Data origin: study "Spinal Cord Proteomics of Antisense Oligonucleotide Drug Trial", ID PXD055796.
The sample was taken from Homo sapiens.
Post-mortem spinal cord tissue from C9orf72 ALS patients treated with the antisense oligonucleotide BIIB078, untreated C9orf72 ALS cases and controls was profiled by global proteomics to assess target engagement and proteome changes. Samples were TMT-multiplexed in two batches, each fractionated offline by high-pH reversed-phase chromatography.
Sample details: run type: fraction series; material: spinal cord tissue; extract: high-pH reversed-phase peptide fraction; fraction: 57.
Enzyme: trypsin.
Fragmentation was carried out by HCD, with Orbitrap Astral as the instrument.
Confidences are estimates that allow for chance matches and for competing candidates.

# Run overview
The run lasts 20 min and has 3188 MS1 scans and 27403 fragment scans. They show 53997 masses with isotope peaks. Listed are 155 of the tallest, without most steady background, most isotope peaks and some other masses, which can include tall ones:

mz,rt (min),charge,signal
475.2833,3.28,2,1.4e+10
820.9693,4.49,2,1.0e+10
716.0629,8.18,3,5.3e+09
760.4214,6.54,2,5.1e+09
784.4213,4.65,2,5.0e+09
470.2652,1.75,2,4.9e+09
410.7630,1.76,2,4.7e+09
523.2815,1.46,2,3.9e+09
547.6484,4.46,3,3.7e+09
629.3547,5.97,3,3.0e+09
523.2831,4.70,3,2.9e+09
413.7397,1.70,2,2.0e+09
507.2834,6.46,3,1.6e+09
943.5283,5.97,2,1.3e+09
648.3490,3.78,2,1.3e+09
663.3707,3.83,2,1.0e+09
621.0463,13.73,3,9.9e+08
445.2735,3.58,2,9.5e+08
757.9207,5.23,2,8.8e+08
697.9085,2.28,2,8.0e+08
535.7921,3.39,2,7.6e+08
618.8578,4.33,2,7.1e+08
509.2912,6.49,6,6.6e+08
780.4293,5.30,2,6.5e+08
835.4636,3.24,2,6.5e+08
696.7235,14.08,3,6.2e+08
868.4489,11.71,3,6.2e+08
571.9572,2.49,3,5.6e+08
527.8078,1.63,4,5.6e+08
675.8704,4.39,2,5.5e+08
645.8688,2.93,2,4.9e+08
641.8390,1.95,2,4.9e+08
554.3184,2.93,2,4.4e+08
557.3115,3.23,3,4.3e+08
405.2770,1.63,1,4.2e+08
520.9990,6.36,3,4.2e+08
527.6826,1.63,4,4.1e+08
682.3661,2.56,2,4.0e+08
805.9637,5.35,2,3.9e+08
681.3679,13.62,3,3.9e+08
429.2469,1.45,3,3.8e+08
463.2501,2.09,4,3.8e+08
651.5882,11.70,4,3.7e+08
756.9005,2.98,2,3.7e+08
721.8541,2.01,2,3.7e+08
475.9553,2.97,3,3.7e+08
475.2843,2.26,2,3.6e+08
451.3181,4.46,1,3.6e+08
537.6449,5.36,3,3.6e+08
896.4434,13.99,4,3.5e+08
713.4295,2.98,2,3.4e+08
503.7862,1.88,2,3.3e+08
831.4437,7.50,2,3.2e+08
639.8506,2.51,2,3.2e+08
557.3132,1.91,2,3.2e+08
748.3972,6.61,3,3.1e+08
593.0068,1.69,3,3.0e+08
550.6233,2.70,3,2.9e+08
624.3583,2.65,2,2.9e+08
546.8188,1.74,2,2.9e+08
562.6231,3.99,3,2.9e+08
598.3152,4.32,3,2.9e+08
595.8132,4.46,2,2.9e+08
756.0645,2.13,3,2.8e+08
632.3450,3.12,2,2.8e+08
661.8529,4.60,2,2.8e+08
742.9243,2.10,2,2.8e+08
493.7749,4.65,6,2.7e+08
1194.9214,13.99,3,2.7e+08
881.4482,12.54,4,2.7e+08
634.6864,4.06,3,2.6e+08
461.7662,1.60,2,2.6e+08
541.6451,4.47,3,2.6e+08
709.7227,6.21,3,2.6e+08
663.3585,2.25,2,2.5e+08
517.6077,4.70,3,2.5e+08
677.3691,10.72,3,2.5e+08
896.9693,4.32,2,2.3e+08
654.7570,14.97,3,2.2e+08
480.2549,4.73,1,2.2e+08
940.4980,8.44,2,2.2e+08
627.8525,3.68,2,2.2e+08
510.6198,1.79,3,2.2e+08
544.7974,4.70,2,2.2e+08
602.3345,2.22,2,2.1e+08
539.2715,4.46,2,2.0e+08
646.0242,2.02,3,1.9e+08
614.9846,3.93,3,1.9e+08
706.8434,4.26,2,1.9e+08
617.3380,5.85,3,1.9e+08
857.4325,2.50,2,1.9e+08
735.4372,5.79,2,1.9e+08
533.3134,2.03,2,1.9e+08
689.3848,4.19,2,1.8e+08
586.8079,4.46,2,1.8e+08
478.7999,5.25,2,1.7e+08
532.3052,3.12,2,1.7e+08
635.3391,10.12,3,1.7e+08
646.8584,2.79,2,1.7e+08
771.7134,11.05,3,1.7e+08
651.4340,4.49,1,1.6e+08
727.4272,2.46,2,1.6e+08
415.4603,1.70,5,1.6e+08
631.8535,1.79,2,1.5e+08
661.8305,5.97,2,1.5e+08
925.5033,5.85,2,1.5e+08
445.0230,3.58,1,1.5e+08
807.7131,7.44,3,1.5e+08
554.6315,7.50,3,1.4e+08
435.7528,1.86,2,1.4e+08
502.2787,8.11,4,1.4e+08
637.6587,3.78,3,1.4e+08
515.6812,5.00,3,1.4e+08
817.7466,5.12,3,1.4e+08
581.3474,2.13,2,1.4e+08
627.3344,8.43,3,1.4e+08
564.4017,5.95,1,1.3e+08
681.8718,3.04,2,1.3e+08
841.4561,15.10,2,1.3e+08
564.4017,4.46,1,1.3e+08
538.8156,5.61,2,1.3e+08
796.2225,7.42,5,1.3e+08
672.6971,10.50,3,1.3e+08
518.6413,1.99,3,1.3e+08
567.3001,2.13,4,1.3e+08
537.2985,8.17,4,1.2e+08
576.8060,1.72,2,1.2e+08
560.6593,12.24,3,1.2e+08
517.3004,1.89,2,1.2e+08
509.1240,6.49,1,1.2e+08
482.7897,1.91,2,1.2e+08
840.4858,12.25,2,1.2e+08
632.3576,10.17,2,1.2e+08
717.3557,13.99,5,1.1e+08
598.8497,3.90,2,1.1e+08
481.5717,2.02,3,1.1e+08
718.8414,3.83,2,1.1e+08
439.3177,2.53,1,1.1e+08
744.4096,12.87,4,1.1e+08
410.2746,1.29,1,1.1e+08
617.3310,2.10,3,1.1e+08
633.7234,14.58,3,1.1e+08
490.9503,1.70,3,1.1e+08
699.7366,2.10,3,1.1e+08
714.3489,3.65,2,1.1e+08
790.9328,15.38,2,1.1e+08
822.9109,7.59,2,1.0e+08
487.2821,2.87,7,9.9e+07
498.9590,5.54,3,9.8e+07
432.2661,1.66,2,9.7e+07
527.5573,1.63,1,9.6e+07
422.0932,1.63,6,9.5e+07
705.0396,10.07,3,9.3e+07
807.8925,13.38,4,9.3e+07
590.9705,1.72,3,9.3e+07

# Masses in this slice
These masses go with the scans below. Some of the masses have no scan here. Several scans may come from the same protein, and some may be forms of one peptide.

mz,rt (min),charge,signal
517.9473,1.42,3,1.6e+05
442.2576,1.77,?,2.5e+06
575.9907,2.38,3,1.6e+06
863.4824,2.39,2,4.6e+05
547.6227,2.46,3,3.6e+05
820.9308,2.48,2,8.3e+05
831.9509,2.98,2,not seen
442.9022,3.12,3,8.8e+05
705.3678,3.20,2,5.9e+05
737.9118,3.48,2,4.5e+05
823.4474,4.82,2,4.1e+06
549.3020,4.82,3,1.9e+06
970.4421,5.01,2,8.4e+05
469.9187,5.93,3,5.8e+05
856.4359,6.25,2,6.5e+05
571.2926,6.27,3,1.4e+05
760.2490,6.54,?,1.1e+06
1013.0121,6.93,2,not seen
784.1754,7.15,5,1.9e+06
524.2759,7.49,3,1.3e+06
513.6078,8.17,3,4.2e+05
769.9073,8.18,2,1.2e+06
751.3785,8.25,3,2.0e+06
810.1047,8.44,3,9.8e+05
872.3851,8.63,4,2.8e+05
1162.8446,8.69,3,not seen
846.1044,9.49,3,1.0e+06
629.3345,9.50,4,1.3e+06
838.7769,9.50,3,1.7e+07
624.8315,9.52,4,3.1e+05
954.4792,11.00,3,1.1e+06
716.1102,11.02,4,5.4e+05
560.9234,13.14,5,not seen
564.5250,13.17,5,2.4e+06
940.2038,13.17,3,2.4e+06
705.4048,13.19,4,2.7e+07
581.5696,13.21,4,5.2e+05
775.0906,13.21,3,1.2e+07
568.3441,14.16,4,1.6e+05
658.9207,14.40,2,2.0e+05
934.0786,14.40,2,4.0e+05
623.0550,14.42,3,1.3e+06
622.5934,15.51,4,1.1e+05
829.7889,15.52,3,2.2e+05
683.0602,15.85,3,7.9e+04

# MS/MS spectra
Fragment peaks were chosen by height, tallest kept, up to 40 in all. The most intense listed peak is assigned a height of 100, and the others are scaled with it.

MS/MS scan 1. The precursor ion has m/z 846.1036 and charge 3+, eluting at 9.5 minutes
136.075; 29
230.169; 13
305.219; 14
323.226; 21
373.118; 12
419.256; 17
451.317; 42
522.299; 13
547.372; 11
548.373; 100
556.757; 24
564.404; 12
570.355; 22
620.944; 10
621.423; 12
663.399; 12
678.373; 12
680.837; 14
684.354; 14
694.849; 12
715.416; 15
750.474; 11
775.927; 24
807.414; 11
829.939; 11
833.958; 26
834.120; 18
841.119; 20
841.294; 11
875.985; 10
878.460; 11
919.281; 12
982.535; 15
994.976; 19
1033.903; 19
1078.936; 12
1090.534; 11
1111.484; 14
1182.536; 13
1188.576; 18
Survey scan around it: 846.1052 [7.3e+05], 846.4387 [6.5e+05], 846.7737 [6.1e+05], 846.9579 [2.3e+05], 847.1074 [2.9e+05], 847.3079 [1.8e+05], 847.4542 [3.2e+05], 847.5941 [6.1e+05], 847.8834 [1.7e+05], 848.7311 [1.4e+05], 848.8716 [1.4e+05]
Identified fragments: y1 (451.32) | y2 (548.37) | y3 (663.40) | y12++ (829.94) | b1 (419.26) | b4 (678.37) | b5 (807.41) | b6 (878.46) | Imm-Y (136.08)
Call: [TMTpro]-NTGTEAPDYLATVDVDPK[TMTpro] and a sodium ion in place of a proton (+21.982 Da), position not fixed by the fragments [40%]
From: Methanethiol oxidase (SELENBP1, Q13228), if the peptide is right

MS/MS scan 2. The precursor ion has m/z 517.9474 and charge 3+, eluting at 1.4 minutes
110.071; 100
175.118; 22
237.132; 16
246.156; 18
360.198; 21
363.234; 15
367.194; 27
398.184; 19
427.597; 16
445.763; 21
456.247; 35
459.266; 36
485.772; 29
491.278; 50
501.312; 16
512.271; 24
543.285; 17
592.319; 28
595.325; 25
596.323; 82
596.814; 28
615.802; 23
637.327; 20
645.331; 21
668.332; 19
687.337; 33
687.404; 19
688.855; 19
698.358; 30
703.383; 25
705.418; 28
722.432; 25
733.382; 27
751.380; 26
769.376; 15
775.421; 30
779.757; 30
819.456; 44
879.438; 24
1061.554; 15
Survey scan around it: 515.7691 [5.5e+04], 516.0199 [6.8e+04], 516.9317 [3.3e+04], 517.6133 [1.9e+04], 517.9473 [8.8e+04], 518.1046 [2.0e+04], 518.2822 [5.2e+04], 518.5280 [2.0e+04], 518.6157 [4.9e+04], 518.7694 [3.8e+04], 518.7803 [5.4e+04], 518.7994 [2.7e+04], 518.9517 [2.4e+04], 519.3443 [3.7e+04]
Identified fragments: y1 (175.12) | y2 (246.16) | y3 (360.20) | y4 (459.27) | y5 (596.32) | y6 (733.38) | y6++ (367.19) | y9 (1061.55) | b2 (491.28) | b3 (592.32) | b4 (705.42) | b5 (819.46) | b8++ (596.81) | b4-H2O (687.40) | b9-NH3++ (645.33) | prec-NH3+++ (512.27) | HV internal (237.13) | Imm-H (110.07)
Call: [TMTpro]-GETLNHHVNAR [99%]
From: Retinol dehydrogenase 13 (RDH13, Q8NBN7)

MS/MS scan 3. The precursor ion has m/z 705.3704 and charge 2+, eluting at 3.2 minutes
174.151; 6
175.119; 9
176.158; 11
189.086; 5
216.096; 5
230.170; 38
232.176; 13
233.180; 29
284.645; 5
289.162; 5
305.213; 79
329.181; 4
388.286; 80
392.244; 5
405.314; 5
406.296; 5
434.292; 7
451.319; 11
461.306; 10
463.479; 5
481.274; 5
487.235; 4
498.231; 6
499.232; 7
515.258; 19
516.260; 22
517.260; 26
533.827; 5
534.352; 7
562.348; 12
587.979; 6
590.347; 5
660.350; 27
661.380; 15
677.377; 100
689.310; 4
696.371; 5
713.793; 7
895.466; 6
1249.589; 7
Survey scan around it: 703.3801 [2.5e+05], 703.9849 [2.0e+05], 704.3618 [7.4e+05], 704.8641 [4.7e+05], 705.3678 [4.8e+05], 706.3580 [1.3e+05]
Identified fragments: none
Call: no confident match

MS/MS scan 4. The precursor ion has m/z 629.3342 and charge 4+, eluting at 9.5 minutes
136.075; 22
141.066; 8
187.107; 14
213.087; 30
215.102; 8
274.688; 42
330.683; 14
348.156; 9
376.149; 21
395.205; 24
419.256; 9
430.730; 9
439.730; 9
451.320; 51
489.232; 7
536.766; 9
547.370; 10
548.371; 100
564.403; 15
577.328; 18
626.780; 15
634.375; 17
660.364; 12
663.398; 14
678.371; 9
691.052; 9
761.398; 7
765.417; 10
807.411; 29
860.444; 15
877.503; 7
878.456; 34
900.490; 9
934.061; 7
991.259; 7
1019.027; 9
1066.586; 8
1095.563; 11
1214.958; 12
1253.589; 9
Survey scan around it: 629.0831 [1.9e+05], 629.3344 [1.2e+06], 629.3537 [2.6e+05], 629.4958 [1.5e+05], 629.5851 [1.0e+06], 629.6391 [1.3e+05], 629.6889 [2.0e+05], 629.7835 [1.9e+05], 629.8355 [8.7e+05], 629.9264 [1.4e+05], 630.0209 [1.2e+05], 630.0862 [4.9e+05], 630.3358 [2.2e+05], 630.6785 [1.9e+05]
Identified fragments: y1 (451.32) | y2 (548.37) | y2++ (274.69) | y3 (663.40) | y5 (877.50) | b1 (419.26) | b3 (577.33) | b4 (678.37) | b5 (807.41) | b6 (878.46) | b9 (1253.59) | y5-NH3++ (430.73) | y11-H2O++ (761.40) | b4-H2O (660.36) | b6-H2O (860.44) | VD-CO internal (187.11) | PD internal (213.09) | VD internal (215.10) | PDY internal (376.15) | PDYL internal (489.23) | Imm-Y (136.08)
Call: [TMTpro]-NTGTEAPDYLATVDVDPK[TMTpro] [99%]
From: Methanethiol oxidase (SELENBP1, Q13228)

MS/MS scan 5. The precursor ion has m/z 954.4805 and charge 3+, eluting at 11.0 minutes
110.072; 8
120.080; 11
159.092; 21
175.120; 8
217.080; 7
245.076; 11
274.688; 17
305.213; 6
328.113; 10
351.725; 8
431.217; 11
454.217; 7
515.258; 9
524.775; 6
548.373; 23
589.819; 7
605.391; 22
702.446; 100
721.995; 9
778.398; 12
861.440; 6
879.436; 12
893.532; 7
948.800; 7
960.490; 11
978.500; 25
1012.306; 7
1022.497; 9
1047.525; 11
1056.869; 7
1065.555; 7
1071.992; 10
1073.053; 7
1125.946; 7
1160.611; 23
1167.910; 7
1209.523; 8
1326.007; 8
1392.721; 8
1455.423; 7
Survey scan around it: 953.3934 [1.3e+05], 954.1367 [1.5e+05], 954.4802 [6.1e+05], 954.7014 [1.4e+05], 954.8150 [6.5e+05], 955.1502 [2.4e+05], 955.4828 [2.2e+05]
Identified fragments: y2 (548.37) | y2++ (274.69) | y3 (605.39) | y4 (702.45) | y4++ (351.73) | b4 (778.40) | b5 (879.44) | b6 (978.50) | b7 (1065.56) | b5-H2O (861.44) | b6-H2O (960.49) | b7-H2O (1047.53) | b8-H2O (1160.61) | prec-NH3+++ (948.80) | SE internal (217.08) | ED internal (245.08) | Imm-F (120.08) | Imm-W (159.09) | cleaved tag (305.21)
Call: [TMTpro]-EQSETVSLSEDETFSWPGPK[TMTpro] [90%]
From: Rho GTPase-activating protein 21 (ARHGAP21, Q5T5U3)

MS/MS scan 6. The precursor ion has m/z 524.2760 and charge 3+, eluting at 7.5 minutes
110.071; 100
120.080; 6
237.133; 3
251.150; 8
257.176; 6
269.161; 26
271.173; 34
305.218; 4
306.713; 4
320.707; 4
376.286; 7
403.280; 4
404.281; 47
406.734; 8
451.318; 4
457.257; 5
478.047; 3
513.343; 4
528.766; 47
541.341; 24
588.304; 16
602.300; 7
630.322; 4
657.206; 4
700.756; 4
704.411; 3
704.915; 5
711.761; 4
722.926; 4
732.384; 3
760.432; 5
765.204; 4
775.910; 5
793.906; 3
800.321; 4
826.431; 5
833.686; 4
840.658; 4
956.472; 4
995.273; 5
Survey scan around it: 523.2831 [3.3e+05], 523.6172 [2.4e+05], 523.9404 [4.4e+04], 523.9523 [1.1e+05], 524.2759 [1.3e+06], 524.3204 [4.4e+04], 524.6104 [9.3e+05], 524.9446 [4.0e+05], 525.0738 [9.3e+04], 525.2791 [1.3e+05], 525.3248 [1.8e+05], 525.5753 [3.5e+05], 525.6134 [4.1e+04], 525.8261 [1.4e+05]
Identified fragments: y2 (269.16) | y5 (630.32) | b1 (404.28) | b2 (541.34) | b2++ (271.17) | b3++ (320.71) | b5++ (406.73) | b7++ (528.77) | b8++ (602.30) | y2-H2O (251.15) | a1 (376.29) | a2 (513.34) | HV internal (237.13) | Imm-H (110.07) | Imm-F (120.08)
Call: [TMTpro]-VHVGDEDFVHL [99%]
From: Cystatin-B (CSTB, P04080)

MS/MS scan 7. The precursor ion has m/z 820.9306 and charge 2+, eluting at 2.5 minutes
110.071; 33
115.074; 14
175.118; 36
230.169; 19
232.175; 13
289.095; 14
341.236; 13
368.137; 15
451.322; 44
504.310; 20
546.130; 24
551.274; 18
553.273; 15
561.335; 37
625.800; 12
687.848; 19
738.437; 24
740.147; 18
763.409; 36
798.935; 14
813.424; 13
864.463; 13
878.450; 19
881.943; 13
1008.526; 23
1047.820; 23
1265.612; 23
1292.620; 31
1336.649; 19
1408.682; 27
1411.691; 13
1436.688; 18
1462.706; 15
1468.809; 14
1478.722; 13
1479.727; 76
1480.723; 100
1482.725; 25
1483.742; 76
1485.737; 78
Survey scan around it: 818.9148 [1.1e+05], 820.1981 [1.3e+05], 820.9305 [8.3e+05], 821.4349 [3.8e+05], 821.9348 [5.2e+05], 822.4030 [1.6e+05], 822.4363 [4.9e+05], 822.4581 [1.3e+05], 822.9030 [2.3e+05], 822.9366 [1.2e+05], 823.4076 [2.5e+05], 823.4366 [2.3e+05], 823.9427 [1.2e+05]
Identified fragments: y1 (175.12) | y5 (561.34) | y8 (878.45) | y12 (1265.61) | b3 (504.31) | b5 (763.41) | b6 (864.46)
Call: [TMTpro]-AGAC[Carbamidomethyl]VTSESTVVR [99%]
From: Protein adenylyltransferase SelO, mitochondrial (SELENOO, Q9BVL4)

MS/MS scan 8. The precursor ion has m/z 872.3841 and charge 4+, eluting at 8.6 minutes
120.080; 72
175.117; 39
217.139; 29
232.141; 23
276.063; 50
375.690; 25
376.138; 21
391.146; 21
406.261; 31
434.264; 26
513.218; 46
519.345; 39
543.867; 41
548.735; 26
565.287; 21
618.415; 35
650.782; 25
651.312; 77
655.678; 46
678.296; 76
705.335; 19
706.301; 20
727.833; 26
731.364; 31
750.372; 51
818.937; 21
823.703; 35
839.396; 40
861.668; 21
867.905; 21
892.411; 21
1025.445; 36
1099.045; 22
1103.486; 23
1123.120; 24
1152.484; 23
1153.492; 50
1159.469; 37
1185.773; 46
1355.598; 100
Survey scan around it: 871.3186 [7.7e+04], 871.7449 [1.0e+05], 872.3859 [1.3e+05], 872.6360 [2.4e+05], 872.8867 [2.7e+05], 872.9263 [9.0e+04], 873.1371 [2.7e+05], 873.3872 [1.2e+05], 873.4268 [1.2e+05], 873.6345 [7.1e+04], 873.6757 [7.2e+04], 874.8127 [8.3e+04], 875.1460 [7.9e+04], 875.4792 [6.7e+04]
Identified fragments: y1 (175.12) | y2 (232.14) | y10 (1159.47) | y12 (1355.60) | y12++ (678.30) | y13++ (727.83) | b1 (434.26) | b3 (651.31) | b4 (750.37) | b6 (1025.45) | b8 (1153.49) | b5-H2O (892.41) | a1 (406.26) | C[Carbamidomethyl]D internal (276.06) | Imm-F (120.08)
Call: [TMTpro]-EGC[Carbamidomethyl]VC[Carbamidomethyl]DAGFVLSGDTC[Carbamidomethyl]VPVGQC[Carbamidomethyl]GC[Carbamidomethyl]LHDGR [90%]
From: IgGFc-binding protein (FCGBP, Q9Y6R7)

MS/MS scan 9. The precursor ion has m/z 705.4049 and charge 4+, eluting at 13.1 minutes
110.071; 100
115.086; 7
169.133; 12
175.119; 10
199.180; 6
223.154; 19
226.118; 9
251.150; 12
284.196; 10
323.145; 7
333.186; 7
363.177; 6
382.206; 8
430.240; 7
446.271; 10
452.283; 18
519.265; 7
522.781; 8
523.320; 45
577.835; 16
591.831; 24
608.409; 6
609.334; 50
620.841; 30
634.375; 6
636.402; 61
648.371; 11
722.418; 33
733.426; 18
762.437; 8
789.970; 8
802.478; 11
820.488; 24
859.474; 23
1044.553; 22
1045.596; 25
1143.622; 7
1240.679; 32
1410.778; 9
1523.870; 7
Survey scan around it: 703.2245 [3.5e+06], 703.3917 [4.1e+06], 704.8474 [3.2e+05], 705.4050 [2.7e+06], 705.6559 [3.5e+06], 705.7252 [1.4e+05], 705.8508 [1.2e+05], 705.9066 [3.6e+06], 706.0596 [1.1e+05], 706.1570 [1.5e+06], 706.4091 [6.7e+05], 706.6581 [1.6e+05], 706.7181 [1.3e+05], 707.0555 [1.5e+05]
Identified fragments: y1 (175.12) | y3 (333.19) | y4 (446.27) | y5 (609.33) | y6 (722.42) | y7 (859.47) | y7++ (430.24) | y9 (1044.55) | y9++ (522.78) | y10 (1143.62) | y11 (1240.68) | y11++ (620.84) | y13 (1410.78) | y14 (1523.87) | y14++ (762.44) | b1 (452.28) | b2 (523.32) | b3 (636.40) | b5 (820.49) | b7 (1045.60) | b8++ (591.83) | b9++ (648.37) | b11++ (733.43) | b12++ (789.97) | b5-H2O (802.48) | a3 (608.41) | HI-CO internal (223.15) | PQ internal (226.12) | HI internal (251.15) | ILG internal (284.20) | GQH internal (323.15) | PQH internal (363.18) | PVGQ internal (382.21) | PVGQH internal (519.27) | Imm-H (110.07)
Call: [TMTpro]-FALPSPQHILGLPVGQHIYLSAR [99%]
From: NADH-cytochrome b5 reductase 3 (CYB5R3, P00387)

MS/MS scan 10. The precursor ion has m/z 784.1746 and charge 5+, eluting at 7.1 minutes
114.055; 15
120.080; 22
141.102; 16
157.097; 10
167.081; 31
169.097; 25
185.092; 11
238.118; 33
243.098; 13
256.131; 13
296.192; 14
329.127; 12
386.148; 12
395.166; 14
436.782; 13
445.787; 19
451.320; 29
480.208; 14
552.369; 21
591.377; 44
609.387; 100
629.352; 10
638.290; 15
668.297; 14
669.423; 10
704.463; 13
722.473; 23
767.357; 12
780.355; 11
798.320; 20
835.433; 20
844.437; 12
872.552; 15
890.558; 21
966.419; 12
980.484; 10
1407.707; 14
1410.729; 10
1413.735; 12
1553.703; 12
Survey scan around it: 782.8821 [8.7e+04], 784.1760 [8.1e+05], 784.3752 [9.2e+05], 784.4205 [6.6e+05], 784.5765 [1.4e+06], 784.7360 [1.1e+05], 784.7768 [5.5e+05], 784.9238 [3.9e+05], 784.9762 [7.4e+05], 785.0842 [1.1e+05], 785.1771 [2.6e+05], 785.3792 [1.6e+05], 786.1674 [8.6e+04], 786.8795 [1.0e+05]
Identified fragments: y1 (451.32) | y2 (552.37) | y3 (609.39) | y4 (722.47) | y6 (890.56) | y6++ (445.79) | y16++ (844.44) | b1 (114.06) | b2 (243.10) | y3-H2O (591.38) | y3-H2O++ (296.19) | y4-H2O (704.46) | y6-H2O (872.55) | y6-H2O++ (436.78) | y10-H2O++ (629.35) | y16-H2O++ (835.43) | b5-H2O (480.21) | b8-H2O (780.36) | b34-H2O++ (1553.70) | AP-CO internal (141.10) | PS-CO internal (157.10) | PS-H2O internal (167.08) | AP internal (169.10) | PS internal (185.09) | PSA-H2O internal (238.12) | PSA internal (256.13) | AC[Carbamidomethyl]P internal (329.13) | PGAC[Carbamidomethyl] internal (386.15) | Imm-F (120.08)
Call: [Acetyl]-AEPSAATQSHSISSSSFGAEPSAPGGGGSPGAC[Carbamidomethyl]PALGTK[TMTpro] [60%]
From: Reticulon-3 (RTN3, O95197), if the peptide is right

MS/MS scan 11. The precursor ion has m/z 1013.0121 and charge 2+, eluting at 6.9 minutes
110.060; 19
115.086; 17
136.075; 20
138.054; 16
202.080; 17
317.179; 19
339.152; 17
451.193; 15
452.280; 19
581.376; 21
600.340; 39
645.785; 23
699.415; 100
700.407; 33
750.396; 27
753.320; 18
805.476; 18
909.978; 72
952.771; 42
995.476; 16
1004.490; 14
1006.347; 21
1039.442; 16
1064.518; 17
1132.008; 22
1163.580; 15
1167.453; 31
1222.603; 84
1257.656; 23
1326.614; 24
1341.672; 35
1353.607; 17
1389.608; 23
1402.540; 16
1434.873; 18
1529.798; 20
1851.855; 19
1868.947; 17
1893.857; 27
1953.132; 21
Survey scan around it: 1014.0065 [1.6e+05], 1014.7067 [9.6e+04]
Identified fragments: y5 (600.34) | y6 (699.42) | y11 (1257.66) | b1 (452.28) | b9 (1326.61) | prec-NH3++ (1004.49)
Call: [TMTpro]-FNSDTNEVDVPLNTR [90%]
From: Bone morphogenetic protein receptor type-1A (BMPR1A, P36894)

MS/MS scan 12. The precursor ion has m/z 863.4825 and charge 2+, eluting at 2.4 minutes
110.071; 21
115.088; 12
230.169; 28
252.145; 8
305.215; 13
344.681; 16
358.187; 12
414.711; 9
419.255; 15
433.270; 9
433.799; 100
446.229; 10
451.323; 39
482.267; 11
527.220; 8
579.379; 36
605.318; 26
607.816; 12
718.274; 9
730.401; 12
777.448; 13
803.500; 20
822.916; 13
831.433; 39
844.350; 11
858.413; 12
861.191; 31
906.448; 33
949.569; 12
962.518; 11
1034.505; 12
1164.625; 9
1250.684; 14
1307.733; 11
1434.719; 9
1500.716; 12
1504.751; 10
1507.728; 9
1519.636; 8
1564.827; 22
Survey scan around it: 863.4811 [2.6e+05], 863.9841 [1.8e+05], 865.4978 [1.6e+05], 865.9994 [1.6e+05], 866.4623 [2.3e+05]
Identified fragments: y1 (451.32) | y2 (579.38) | y5 (949.57) | y8 (1250.68) | y9 (1307.73) | b1 (419.26) | b3 (605.32) | b6 (906.45) | b7 (1034.51) | y4-NH3 (803.50) | cleaved tag (305.22)
Call: [TMTpro]-NGETAEQLQK[TMTpro] [99%]
From: Protein mono-ADP-ribosyltransferase PARP4 (PARP4, Q9UKK3)

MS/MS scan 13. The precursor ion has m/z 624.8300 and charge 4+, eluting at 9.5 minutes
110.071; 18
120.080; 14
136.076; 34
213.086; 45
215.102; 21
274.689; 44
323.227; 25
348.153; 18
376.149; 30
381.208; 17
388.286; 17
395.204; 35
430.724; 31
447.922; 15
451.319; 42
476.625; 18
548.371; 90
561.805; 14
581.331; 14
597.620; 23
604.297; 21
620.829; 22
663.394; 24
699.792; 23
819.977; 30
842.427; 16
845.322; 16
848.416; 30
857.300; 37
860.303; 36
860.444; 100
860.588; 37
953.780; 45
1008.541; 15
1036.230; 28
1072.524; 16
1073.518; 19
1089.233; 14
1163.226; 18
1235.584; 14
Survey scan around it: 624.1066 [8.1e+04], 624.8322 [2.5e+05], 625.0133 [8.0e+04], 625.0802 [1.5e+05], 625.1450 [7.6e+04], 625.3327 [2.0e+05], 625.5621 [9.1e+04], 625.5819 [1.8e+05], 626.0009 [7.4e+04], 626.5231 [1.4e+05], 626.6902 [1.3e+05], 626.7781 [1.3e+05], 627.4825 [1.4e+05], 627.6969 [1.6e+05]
Identified fragments: y1 (451.32) | y2 (548.37) | y2++ (274.69) | y3 (663.39) | b6 (860.44) | b8 (1072.52) | b9 (1235.58) | b6-H2O (842.43) | PDY internal (376.15) | Imm-Y (136.08) | b8 M+1 (1073.52)
Call: [TMTpro]-NT[Dehydrated]GTEAPDYLATVDVDPK[TMTpro] [15%]; or [TMTpro]-NTGT[Dehydrated]EAPDYLATVDVDPK[TMTpro] [15%]; or [TMTpro]-NTGTE[Dehydrated]APDYLATVDVDPK[TMTpro] [5%]
From: Methanethiol oxidase (SELENBP1, Q13228), if the peptide is right

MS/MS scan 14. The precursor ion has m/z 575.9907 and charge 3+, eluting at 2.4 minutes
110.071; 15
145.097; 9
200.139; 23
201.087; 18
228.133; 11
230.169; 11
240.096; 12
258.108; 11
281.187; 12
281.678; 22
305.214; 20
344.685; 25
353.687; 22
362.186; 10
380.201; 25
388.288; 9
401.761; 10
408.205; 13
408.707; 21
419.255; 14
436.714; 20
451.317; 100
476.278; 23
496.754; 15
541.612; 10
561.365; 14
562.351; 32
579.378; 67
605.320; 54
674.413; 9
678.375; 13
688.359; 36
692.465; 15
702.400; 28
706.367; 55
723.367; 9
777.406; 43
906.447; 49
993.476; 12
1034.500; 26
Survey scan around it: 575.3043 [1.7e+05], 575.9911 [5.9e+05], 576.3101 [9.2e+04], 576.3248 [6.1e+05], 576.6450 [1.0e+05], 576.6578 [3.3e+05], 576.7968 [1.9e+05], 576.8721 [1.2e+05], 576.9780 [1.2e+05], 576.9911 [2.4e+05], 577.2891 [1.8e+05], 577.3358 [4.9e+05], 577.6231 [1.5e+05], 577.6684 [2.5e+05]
Same neutral mass as scan 12, in a different charge state and at about the same time. The peaks in common include that scan's b1, b3, b6, b7, y1 and y2.
Identified fragments: y1 (451.32) | y2 (579.38) | y3 (692.47) | b1 (419.26) | b2 (476.28) | b3 (605.32) | b4 (706.37) | b5 (777.41) | b6 (906.45) | b7 (1034.50) | y2-H2O (561.37) | y2-NH3 (562.35) | y2-NH3++ (281.68) | b4-H2O (688.36) | a4 (678.38) | AE internal (201.09) | EQ-H2O internal (240.10) | EQ internal (258.11) | cleaved tag (305.21)
Call: [TMTpro]-NGETAEQLQK[TMTpro] [99%]
From: Protein mono-ADP-ribosyltransferase PARP4 (PARP4, Q9UKK3)

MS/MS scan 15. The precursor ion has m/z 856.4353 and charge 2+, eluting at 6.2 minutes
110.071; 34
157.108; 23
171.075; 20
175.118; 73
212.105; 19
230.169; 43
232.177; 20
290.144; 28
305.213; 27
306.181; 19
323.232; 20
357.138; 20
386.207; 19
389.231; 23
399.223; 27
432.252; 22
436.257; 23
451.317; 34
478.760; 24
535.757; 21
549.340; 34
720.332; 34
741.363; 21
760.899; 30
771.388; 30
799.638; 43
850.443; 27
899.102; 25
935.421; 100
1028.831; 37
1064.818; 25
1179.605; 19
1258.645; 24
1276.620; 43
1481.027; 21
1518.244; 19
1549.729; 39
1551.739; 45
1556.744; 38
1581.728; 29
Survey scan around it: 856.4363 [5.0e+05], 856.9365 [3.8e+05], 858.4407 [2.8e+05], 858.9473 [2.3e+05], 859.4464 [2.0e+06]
Identified fragments: y1 (175.12) | y2 (290.14) | y6 (720.33) | y8 (935.42) | y11 (1276.62) | b1 (436.26) | b2 (549.34) | y1-H2O (157.11) | y3-NH3 (386.21) | cleaved tag (305.21)
Call: [TMTpro]-MLVESQGEMIDR [99%]
From: Syntaxin-1B (STX1B, P61266) (or a close relative)

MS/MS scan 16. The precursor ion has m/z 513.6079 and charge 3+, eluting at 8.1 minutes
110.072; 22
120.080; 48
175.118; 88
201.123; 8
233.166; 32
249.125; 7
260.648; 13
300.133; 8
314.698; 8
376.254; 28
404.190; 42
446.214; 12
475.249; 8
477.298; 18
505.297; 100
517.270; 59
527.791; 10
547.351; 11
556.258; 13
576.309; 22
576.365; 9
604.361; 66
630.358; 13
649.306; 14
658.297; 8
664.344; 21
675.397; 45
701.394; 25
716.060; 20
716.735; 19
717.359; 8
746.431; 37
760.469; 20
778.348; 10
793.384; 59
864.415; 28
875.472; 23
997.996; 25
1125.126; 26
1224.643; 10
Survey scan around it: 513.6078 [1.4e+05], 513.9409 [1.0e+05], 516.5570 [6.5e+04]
Identified fragments: y1 (175.12) | y3 (404.19) | y4 (517.27) | y5 (664.34) | y6 (793.38) | y7 (864.42) | b1 (376.25) | b2 (505.30) | b3 (604.36) | b4 (675.40) | b5 (746.43) | b6 (875.47) | a2 (477.30) | a3 (576.37) | Imm-F (120.08)
Call: [TMTpro]-AEVAAEFLNDR [99%]
From: NEDD8-activating enzyme E1 catalytic subunit (UBA3, Q8TBC4)

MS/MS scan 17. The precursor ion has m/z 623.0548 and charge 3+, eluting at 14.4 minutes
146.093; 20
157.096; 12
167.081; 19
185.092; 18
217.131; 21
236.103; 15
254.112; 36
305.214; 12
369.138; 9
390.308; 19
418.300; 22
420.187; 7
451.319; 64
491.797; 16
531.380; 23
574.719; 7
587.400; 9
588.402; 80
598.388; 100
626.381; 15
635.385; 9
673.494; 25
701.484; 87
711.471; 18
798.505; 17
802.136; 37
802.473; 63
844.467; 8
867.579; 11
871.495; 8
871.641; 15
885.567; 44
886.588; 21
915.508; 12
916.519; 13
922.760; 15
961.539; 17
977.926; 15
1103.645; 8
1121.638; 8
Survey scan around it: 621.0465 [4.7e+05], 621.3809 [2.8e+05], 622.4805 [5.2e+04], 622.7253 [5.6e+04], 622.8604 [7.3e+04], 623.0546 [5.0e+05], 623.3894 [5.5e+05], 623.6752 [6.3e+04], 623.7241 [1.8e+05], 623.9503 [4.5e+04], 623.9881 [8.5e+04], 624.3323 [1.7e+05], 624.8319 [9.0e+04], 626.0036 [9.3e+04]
Identified fragments: y1 (451.32) | y2 (598.39) | y3 (711.47) | y4 (798.51) | y6++ (491.80) | b1 (418.30) | b2 (531.38) | b3 (588.40) | b4 (701.48) | b6 (885.57) | a4 (673.49) | PS-CO internal (157.10) | PS-H2O internal (167.08) | PS internal (185.09) | cleaved tag (305.21)
Call: [TMTpro]-IIGIPSPSSLFK[TMTpro] [99%]
From: Protein furry homolog-like (FRYL, O94915)

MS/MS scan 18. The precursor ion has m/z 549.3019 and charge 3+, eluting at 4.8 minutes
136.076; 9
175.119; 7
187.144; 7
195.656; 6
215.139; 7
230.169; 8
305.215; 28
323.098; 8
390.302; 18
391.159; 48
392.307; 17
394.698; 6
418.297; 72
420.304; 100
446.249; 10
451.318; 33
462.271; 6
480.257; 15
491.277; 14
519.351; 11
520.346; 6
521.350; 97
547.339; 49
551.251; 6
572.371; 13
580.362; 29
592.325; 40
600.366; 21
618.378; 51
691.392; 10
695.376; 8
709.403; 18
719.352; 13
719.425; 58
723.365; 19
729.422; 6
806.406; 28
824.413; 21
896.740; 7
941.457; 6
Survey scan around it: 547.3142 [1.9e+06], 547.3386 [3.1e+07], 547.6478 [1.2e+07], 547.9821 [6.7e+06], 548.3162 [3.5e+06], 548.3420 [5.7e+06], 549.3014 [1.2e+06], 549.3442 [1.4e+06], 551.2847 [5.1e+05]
Identified fragments: y1 (451.32) | y2 (580.36) | y3 (709.40) | y5++ (462.27) | b2 (491.28) | b3 (592.33) | b4 (723.37) | b5 (824.41) | y3-H2O (691.39) | b5-H2O (806.41) | cleaved tag (305.22)
Call: [TMTpro]-ADTMTLEEK[TMTpro] [99%]
From: Neuronal-specific septin-3 (SEPTIN3, Q9UH03)

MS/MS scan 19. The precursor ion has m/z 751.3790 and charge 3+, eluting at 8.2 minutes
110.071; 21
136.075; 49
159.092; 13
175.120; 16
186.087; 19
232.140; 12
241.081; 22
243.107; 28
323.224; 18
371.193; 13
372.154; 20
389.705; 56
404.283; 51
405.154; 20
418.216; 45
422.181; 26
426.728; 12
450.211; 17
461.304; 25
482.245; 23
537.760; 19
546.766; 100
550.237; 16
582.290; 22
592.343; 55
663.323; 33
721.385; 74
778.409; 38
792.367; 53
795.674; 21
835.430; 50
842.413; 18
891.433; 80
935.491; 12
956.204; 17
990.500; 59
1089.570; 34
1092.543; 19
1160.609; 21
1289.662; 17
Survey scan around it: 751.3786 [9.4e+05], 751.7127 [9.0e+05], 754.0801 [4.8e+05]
Identified fragments: y1 (175.12) | y3 (422.18) | y4 (550.24) | y5 (663.32) | y6 (792.37) | y7 (891.43) | y8 (990.50) | y9 (1089.57) | y10 (1160.61) | y11 (1289.66) | b1 (404.28) | b2 (461.30) | b3 (592.34) | b4 (721.39) | b5 (778.41) | b6 (835.43) | y3-NH3 (405.15) | GQ internal (186.09) | GGQ internal (243.11) | ELQ internal (371.19) | EGGQ internal (372.15)
Call: [TMTpro]-VGMEGGQEAVVVELQC[Carbamidomethyl]SR [99%]
From: Protein mono-ADP-ribosyltransferase PARP4 (PARP4, Q9UKK3)

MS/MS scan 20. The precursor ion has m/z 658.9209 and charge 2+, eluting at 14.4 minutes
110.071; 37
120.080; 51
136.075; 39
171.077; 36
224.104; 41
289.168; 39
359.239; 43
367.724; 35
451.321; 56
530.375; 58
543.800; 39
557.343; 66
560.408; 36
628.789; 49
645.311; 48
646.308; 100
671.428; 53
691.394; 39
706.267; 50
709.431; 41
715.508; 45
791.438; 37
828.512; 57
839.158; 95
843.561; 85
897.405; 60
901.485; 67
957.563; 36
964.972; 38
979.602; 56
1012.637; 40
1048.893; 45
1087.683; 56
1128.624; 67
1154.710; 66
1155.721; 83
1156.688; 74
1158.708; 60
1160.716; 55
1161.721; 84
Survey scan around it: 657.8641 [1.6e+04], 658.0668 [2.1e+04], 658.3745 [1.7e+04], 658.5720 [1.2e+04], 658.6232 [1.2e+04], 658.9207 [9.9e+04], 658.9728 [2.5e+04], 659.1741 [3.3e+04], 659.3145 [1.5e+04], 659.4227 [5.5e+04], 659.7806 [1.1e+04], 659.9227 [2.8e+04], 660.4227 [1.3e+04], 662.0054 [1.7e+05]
Identified fragments: y6 (828.51) | b4 (715.51) | b5 (843.56)
Call: [TMTpro]-LALLQWIR [90%]
From: UPF0500 protein C1orf216 (C1orf216, Q8TAB5)

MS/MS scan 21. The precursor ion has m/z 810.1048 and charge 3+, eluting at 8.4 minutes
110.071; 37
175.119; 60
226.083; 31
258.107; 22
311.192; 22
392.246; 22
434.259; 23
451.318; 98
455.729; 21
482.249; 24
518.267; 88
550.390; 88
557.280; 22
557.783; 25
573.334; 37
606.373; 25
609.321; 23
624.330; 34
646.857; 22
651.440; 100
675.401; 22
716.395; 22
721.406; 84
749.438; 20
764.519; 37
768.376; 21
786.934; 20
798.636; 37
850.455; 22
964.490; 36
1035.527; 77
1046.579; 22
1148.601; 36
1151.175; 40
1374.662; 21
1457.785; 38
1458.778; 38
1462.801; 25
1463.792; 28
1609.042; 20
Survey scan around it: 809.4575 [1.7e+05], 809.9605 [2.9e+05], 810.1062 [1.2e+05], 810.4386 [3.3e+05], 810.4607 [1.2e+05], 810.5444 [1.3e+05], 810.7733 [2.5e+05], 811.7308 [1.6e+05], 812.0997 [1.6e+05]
Identified fragments: y1 (451.32) | y2 (550.39) | y3 (651.44) | y4 (764.52) | b1 (392.25) | b3 (606.37) | b4 (721.41) | b5 (850.46) | b6 (964.49) | b7 (1035.53) | b8 (1148.60)
Call: [TMTpro]-SLTDENALSGNEELTVK[TMTpro] [99%]
From: Endoplasmin (HSP90B1, P14625)

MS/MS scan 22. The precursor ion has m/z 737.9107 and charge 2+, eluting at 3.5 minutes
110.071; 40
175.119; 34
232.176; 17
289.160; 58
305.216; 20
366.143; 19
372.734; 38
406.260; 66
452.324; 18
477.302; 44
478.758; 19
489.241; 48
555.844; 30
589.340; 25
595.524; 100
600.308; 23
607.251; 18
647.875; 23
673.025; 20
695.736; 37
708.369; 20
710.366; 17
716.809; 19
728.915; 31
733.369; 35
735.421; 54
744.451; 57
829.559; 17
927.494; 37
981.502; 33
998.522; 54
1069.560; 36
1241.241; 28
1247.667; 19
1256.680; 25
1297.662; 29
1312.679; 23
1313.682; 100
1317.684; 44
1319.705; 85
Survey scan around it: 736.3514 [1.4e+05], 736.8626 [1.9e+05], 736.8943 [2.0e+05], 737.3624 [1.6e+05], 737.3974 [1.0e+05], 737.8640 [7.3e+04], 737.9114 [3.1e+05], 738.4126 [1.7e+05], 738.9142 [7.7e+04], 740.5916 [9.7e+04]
Identified fragments: y1 (175.12) | y2 (289.16) | y4 (489.24) | y9 (998.52) | y10 (1069.56) | b1 (406.26) | b2 (477.30) | b5 (744.45) | y9-NH3 (981.50) | cleaved tag (305.22)
Call: [TMTpro]-TAPVALEAENR [99%]
From: Synaptotagmin-like protein 2 (SYTL2, Q9HCH5)

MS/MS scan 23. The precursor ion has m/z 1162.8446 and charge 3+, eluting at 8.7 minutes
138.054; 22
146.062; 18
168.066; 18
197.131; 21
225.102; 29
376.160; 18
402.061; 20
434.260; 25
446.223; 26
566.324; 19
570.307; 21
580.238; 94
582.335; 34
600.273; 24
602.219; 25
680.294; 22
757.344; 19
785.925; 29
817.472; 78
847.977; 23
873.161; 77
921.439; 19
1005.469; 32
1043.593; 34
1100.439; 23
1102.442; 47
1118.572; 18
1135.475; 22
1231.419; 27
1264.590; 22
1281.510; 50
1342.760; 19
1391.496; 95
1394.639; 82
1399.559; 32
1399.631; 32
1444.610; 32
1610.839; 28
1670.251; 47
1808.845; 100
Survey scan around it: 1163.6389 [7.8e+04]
Identified fragments: y6 (757.34) | y9 (1102.44) | y10++ (580.24) | b1 (434.26) | b10 (1399.63) | b8-H2O (1135.48)
Call: [TMTpro]-EGC[Carbamidomethyl]VC[Carbamidomethyl]DAGFVLSGDTC[Carbamidomethyl]VPVGQC[Carbamidomethyl]GC[Carbamidomethyl]LHDGR [60%]
From: IgGFc-binding protein (FCGBP, Q9Y6R7), if the peptide is right

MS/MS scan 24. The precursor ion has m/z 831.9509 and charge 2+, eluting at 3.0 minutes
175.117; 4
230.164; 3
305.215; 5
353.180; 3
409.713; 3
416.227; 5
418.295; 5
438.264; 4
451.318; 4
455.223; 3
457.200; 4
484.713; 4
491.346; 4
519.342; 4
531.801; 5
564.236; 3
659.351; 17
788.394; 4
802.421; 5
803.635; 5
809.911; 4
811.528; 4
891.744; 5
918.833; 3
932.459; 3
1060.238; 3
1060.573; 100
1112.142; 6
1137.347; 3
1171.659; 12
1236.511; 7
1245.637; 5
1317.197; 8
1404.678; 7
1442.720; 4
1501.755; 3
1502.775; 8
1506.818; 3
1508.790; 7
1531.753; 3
Identified fragments: y1 (175.12) | y6 (659.35) | y7 (788.39) | b1 (418.30) | b2 (519.34) | a2 (491.35) | cleaved tag (305.22)
Call: [TMTpro]-LTVQEEPATTNR [90%]
From: Glutathione S-transferase C-terminal domain-containing protein (GSTCD, Q8NEC7)

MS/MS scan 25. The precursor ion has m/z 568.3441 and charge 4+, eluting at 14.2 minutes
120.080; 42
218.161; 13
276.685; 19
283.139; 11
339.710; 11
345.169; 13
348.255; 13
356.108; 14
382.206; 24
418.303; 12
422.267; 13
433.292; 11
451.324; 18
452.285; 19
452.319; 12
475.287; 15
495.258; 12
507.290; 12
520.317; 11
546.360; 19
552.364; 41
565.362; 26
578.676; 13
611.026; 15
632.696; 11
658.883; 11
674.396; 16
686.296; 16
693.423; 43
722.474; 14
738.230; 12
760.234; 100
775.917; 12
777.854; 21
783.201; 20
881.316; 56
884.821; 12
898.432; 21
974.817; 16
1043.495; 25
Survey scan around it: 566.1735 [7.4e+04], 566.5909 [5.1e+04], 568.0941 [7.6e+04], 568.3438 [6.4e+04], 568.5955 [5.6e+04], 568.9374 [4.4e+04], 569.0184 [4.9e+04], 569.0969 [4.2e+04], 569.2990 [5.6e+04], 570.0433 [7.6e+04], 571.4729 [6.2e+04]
Identified fragments: y1 (451.32) | y2 (552.36) | y2++ (276.69) | y4 (722.47) | b1 (452.29) | b2 (565.36) | b3 (693.42) | PAN internal (283.14) | PANV internal (382.21) | Imm-F (120.08)
Call: [TMTpro]-FLQVFVQPANVAVTK[TMTpro] with an M+1 precursor [75%]
From: Rho GTPase-activating protein 39 (ARHGAP39, Q9C0H5), if the peptide is right

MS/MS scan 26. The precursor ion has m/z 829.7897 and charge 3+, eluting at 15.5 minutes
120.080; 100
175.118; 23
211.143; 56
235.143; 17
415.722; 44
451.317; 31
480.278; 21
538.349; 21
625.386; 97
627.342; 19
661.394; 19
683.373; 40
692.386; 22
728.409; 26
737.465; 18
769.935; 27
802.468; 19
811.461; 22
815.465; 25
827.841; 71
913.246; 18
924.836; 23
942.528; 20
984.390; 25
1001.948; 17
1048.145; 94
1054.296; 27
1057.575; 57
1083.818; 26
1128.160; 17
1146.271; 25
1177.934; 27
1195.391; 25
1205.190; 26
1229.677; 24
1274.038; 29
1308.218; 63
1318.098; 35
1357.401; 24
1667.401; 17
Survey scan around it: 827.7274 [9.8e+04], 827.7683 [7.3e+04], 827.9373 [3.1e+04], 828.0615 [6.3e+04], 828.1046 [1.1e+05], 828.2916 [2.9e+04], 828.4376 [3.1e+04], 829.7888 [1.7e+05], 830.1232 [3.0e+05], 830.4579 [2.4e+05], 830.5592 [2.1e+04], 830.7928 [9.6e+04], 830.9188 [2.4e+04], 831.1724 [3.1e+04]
Identified fragments: y1 (451.32) | y2 (538.35) | y3 (625.39) | y4 (811.46) | b3 (683.37) | b6 (1057.58) | Imm-F (120.08)
Call: [TMTpro]-YSQFINFPIYVWSSK[TMTpro] [90%]
From: Endoplasmin (HSP90B1, P14625)

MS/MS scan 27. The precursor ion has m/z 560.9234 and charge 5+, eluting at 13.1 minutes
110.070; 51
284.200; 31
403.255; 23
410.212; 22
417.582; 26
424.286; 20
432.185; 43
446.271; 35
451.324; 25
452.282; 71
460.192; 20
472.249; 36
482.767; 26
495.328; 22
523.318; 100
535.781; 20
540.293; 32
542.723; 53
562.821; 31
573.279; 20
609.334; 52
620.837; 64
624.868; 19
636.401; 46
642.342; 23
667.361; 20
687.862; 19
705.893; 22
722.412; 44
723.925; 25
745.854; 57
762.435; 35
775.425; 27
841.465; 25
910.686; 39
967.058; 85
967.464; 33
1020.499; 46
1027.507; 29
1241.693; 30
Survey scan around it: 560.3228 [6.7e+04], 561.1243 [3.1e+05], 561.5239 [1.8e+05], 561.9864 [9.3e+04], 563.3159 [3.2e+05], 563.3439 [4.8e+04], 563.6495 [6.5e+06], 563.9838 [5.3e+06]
Identified fragments: y4 (446.27) | y5 (609.33) | y6 (722.41) | y11++ (620.84) | y13++ (705.89) | y14++ (762.44) | b1 (452.28) | b2 (523.32) | b3 (636.40) | y7-H2O (841.47) | a1 (424.29) | a2 (495.33) | Imm-H (110.07)
Call: [TMTpro]-FALPS[Dehydrated]PQHILGLPVGQHIYLSAR [35%]
From: NADH-cytochrome b5 reductase 3 (CYB5R3, P00387), if the peptide is right

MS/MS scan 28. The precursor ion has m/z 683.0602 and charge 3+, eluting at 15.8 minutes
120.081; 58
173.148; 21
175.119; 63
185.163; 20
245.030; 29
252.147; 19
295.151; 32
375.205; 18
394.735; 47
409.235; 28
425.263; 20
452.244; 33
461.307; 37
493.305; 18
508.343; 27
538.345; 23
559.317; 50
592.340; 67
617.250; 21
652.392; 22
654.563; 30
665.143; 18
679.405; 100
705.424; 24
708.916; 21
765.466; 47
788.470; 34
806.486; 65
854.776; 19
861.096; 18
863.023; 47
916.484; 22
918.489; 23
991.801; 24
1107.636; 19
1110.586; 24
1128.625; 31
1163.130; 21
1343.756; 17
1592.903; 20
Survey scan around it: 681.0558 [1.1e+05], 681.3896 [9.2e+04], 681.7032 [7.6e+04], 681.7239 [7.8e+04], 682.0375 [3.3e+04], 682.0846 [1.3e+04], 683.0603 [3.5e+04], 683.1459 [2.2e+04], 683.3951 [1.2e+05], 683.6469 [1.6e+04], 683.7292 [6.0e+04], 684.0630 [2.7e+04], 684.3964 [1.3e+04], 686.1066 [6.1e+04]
Identified fragments: y1 (175.12) | y3 (425.26) | y4 (538.35) | y5 (652.39) | y6 (765.47) | y9 (1128.63) | b2 (461.31) | b3 (592.34) | b4 (705.42) | b5 (806.49) | y2-NH3 (295.15) | y9-H2O (1110.59) | b5-H2O (788.47) | FIN internal (375.21) | Imm-F (120.08)
Call: [TMTpro]-VGMLTITDFINILHR [99%]
From: 5'-AMP-activated protein kinase subunit gamma-1 (PRKAG1, P54619) (or a close relative)

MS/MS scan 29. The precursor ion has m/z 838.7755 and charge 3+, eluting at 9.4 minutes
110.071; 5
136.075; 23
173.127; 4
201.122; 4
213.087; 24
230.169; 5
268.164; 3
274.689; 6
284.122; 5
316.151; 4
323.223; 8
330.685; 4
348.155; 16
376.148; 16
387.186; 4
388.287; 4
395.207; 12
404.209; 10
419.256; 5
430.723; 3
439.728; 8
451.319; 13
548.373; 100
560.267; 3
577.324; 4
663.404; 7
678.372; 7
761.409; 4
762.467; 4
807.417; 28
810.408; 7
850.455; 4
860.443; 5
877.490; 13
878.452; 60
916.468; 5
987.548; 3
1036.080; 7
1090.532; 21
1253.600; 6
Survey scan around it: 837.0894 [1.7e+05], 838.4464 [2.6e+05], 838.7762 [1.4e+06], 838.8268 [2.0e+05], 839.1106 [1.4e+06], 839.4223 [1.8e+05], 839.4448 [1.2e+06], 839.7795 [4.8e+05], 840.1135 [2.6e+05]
Same neutral mass as scan 4, at another charge and at about the same time. Recurring here: that scan's b5, b6, b9, y1, y2, y2++, y3 and y5.
Identified fragments: y1 (451.32) | y2 (548.37) | y2++ (274.69) | y3 (663.40) | y4 (762.47) | y5 (877.49) | b1 (419.26) | b3 (577.32) | b4 (678.37) | b5 (807.42) | b6 (878.45) | b8 (1090.53) | b9 (1253.60) | y11-H2O++ (761.41) | b6-H2O (860.44) | a6 (850.46) | TV-CO internal (173.13) | TV internal (201.12) | PD internal (213.09) | APD internal (284.12) | TVD internal (316.15) | PDY internal (376.15) | ATVD internal (387.19) | PDYLA internal (560.27) | Imm-Y (136.08)
Call: [TMTpro]-NTGTEAPDYLATVDVDPK[TMTpro] [99%]
From: Methanethiol oxidase (SELENBP1, Q13228)

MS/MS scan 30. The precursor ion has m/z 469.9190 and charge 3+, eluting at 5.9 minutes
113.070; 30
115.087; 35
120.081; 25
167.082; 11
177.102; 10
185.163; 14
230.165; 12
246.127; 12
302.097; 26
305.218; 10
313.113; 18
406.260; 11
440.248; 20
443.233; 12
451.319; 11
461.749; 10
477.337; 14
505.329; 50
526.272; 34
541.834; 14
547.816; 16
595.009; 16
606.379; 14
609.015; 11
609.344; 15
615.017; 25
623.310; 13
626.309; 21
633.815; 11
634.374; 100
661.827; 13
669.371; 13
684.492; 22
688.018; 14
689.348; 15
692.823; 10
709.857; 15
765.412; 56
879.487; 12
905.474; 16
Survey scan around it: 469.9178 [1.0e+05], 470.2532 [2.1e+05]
Identified fragments: none
Call: not identified

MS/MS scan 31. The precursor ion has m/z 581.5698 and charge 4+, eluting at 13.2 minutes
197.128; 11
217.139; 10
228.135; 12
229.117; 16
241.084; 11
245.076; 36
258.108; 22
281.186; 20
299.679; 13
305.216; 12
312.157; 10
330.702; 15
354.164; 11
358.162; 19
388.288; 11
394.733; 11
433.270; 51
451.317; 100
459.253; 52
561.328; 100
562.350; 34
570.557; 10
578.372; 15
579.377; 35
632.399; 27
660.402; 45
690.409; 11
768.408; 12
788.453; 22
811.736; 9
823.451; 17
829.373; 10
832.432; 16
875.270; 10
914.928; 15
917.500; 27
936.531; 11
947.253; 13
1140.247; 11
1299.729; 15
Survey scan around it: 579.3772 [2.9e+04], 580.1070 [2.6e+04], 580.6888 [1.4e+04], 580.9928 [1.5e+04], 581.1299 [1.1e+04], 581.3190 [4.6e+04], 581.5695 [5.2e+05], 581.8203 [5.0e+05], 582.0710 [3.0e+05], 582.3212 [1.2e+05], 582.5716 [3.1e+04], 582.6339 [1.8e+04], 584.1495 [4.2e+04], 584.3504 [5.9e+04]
Identified fragments: y1 (451.32) | y2 (579.38) | y4 (823.45) | y5 (936.53) | y10++ (768.41) | y11++ (832.43) | b1 (433.27) | b2 (561.33) | b3 (660.40) | b4 (788.45) | b5 (917.50) | y2-NH3 (562.35) | y3-H2O (690.41) | a3 (632.40) | QV internal (228.14) | LD internal (229.12) | DE internal (245.08) | QE internal (258.11) | LDE internal (358.16) | cleaved tag (305.22)
Call: [TMTpro]-QQVQELLDELDEQK[TMTpro] [99%]
From: Epidermal growth factor receptor substrate 15 (EPS15, P42566)

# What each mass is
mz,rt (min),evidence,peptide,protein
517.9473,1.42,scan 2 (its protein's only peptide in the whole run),[TMTpro]-GETLNHHVNAR,RDH13 (rests on one peptide)
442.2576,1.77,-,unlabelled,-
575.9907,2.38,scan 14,[TMTpro]-NGETAEQLQK[TMTpro],PARP4
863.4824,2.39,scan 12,[TMTpro]-NGETAEQLQK[TMTpro],PARP4
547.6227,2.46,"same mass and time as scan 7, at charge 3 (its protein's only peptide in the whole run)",[TMTpro]-AGAC[Carbamidomethyl]VTSESTVVR,SELENOO (rests on one peptide)
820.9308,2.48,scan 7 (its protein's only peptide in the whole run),[TMTpro]-AGAC[Carbamidomethyl]VTSESTVVR,SELENOO (rests on one peptide)
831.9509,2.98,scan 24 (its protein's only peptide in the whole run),[TMTpro]-LTVQEEPATTNR,GSTCD (rests on one peptide)
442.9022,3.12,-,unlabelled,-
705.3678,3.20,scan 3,unlabelled,-
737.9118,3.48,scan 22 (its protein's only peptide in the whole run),[TMTpro]-TAPVALEAENR,SYTL2 (rests on one peptide)
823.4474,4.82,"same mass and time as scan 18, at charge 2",[TMTpro]-ADTMTLEEK[TMTpro],SEPTIN3
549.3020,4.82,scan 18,[TMTpro]-ADTMTLEEK[TMTpro],SEPTIN3
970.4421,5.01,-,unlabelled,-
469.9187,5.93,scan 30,unlabelled,-
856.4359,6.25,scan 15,[TMTpro]-MLVESQGEMIDR,STX1B (or a close relative)
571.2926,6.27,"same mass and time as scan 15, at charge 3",[TMTpro]-MLVESQGEMIDR,STX1B (or a close relative)
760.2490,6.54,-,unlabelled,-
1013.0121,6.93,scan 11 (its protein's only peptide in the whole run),[TMTpro]-FNSDTNEVDVPLNTR,BMPR1A (rests on one peptide)
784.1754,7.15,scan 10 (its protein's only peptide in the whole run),[Acetyl]-AEPSAATQSHSISSSSFGAEPSAPGGGGSPGAC[Carbamidomethyl]PALGTK[TMTpro] (uncertain),"RTN3, if the peptide is right (rests on one peptide)"
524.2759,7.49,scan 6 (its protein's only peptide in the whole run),[TMTpro]-VHVGDEDFVHL,CSTB (rests on one peptide)
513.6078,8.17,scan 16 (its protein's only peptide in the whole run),[TMTpro]-AEVAAEFLNDR,UBA3 (rests on one peptide)
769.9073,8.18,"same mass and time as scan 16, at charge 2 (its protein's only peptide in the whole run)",[TMTpro]-AEVAAEFLNDR,UBA3 (rests on one peptide)
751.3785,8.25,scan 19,[TMTpro]-VGMEGGQEAVVVELQC[Carbamidomethyl]SR,PARP4
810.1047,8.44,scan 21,[TMTpro]-SLTDENALSGNEELTVK[TMTpro],HSP90B1
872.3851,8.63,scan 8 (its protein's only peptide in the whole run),[TMTpro]-EGC[Carbamidomethyl]VC[Carbamidomethyl]DAGFVLSGDTC[Carbamidomethyl]VPVGQC[Carbamidomethyl]GC[Carbamidomethyl]LHDGR,FCGBP (rests on one peptide)
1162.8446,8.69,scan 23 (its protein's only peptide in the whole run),[TMTpro]-EGC[Carbamidomethyl]VC[Carbamidomethyl]DAGFVLSGDTC[Carbamidomethyl]VPVGQC[Carbamidomethyl]GC[Carbamidomethyl]LHDGR (uncertain),"FCGBP, if the peptide is right (rests on one peptide)"
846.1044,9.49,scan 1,[TMTpro]-NTGTEAPDYLATVDVDPK[TMTpro] + a sodium ion in place of a proton (+21.982 Da) (site open) (only a guess),"SELENBP1, if the peptide is right"
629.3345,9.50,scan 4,[TMTpro]-NTGTEAPDYLATVDVDPK[TMTpro],SELENBP1
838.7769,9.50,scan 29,[TMTpro]-NTGTEAPDYLATVDVDPK[TMTpro],SELENBP1
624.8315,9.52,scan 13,[TMTpro]-NT[Dehydrated]GTEAPDYLATVDVDPK[TMTpro] (only a guess),"SELENBP1, if the peptide is right"
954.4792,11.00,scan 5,[TMTpro]-EQSETVSLSEDETFSWPGPK[TMTpro],ARHGAP21
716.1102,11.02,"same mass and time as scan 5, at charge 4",[TMTpro]-EQSETVSLSEDETFSWPGPK[TMTpro],ARHGAP21
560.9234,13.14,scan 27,[TMTpro]-FALPS[Dehydrated]PQHILGLPVGQHIYLSAR (only a guess),"CYB5R3, if the peptide is right"
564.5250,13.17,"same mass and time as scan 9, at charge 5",[TMTpro]-FALPSPQHILGLPVGQHIYLSAR,CYB5R3
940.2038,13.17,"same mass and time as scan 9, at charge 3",[TMTpro]-FALPSPQHILGLPVGQHIYLSAR,CYB5R3
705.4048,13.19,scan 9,[TMTpro]-FALPSPQHILGLPVGQHIYLSAR,CYB5R3
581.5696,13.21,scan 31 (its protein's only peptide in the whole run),[TMTpro]-QQVQELLDELDEQK[TMTpro],EPS15 (rests on one peptide)
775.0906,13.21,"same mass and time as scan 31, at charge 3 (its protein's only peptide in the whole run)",[TMTpro]-QQVQELLDELDEQK[TMTpro],EPS15 (rests on one peptide)
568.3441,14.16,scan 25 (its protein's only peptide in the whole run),[TMTpro]-FLQVFVQPANVAVTK[TMTpro] with an M+1 precursor (uncertain),"ARHGAP39, if the peptide is right (rests on one peptide)"
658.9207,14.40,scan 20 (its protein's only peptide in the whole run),[TMTpro]-LALLQWIR,C1orf216 (rests on one peptide)
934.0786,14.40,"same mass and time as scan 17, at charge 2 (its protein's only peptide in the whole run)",[TMTpro]-IIGIPSPSSLFK[TMTpro],FRYL (rests on one peptide)
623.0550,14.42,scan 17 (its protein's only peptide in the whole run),[TMTpro]-IIGIPSPSSLFK[TMTpro],FRYL (rests on one peptide)
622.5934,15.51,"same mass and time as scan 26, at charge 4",[TMTpro]-YSQFINFPIYVWSSK[TMTpro],HSP90B1
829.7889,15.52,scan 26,[TMTpro]-YSQFINFPIYVWSSK[TMTpro],HSP90B1
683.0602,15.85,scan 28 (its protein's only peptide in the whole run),[TMTpro]-VGMLTITDFINILHR,PRKAG1 (or a close relative) (rests on one peptide)

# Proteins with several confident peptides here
- Scans 12, 14 and 19: 2 peptides of Protein mono-ADP-ribosyltransferase PARP4 (PARP4, Q9UKK3). These scans cover residues 160-177 and 310-319 of its 1724 residues.
- Scans 21 and 26: 2 peptides of Endoplasmin (HSP90B1, P14625). These scans cover residues 119-135 and 271-285 of its 803 residues.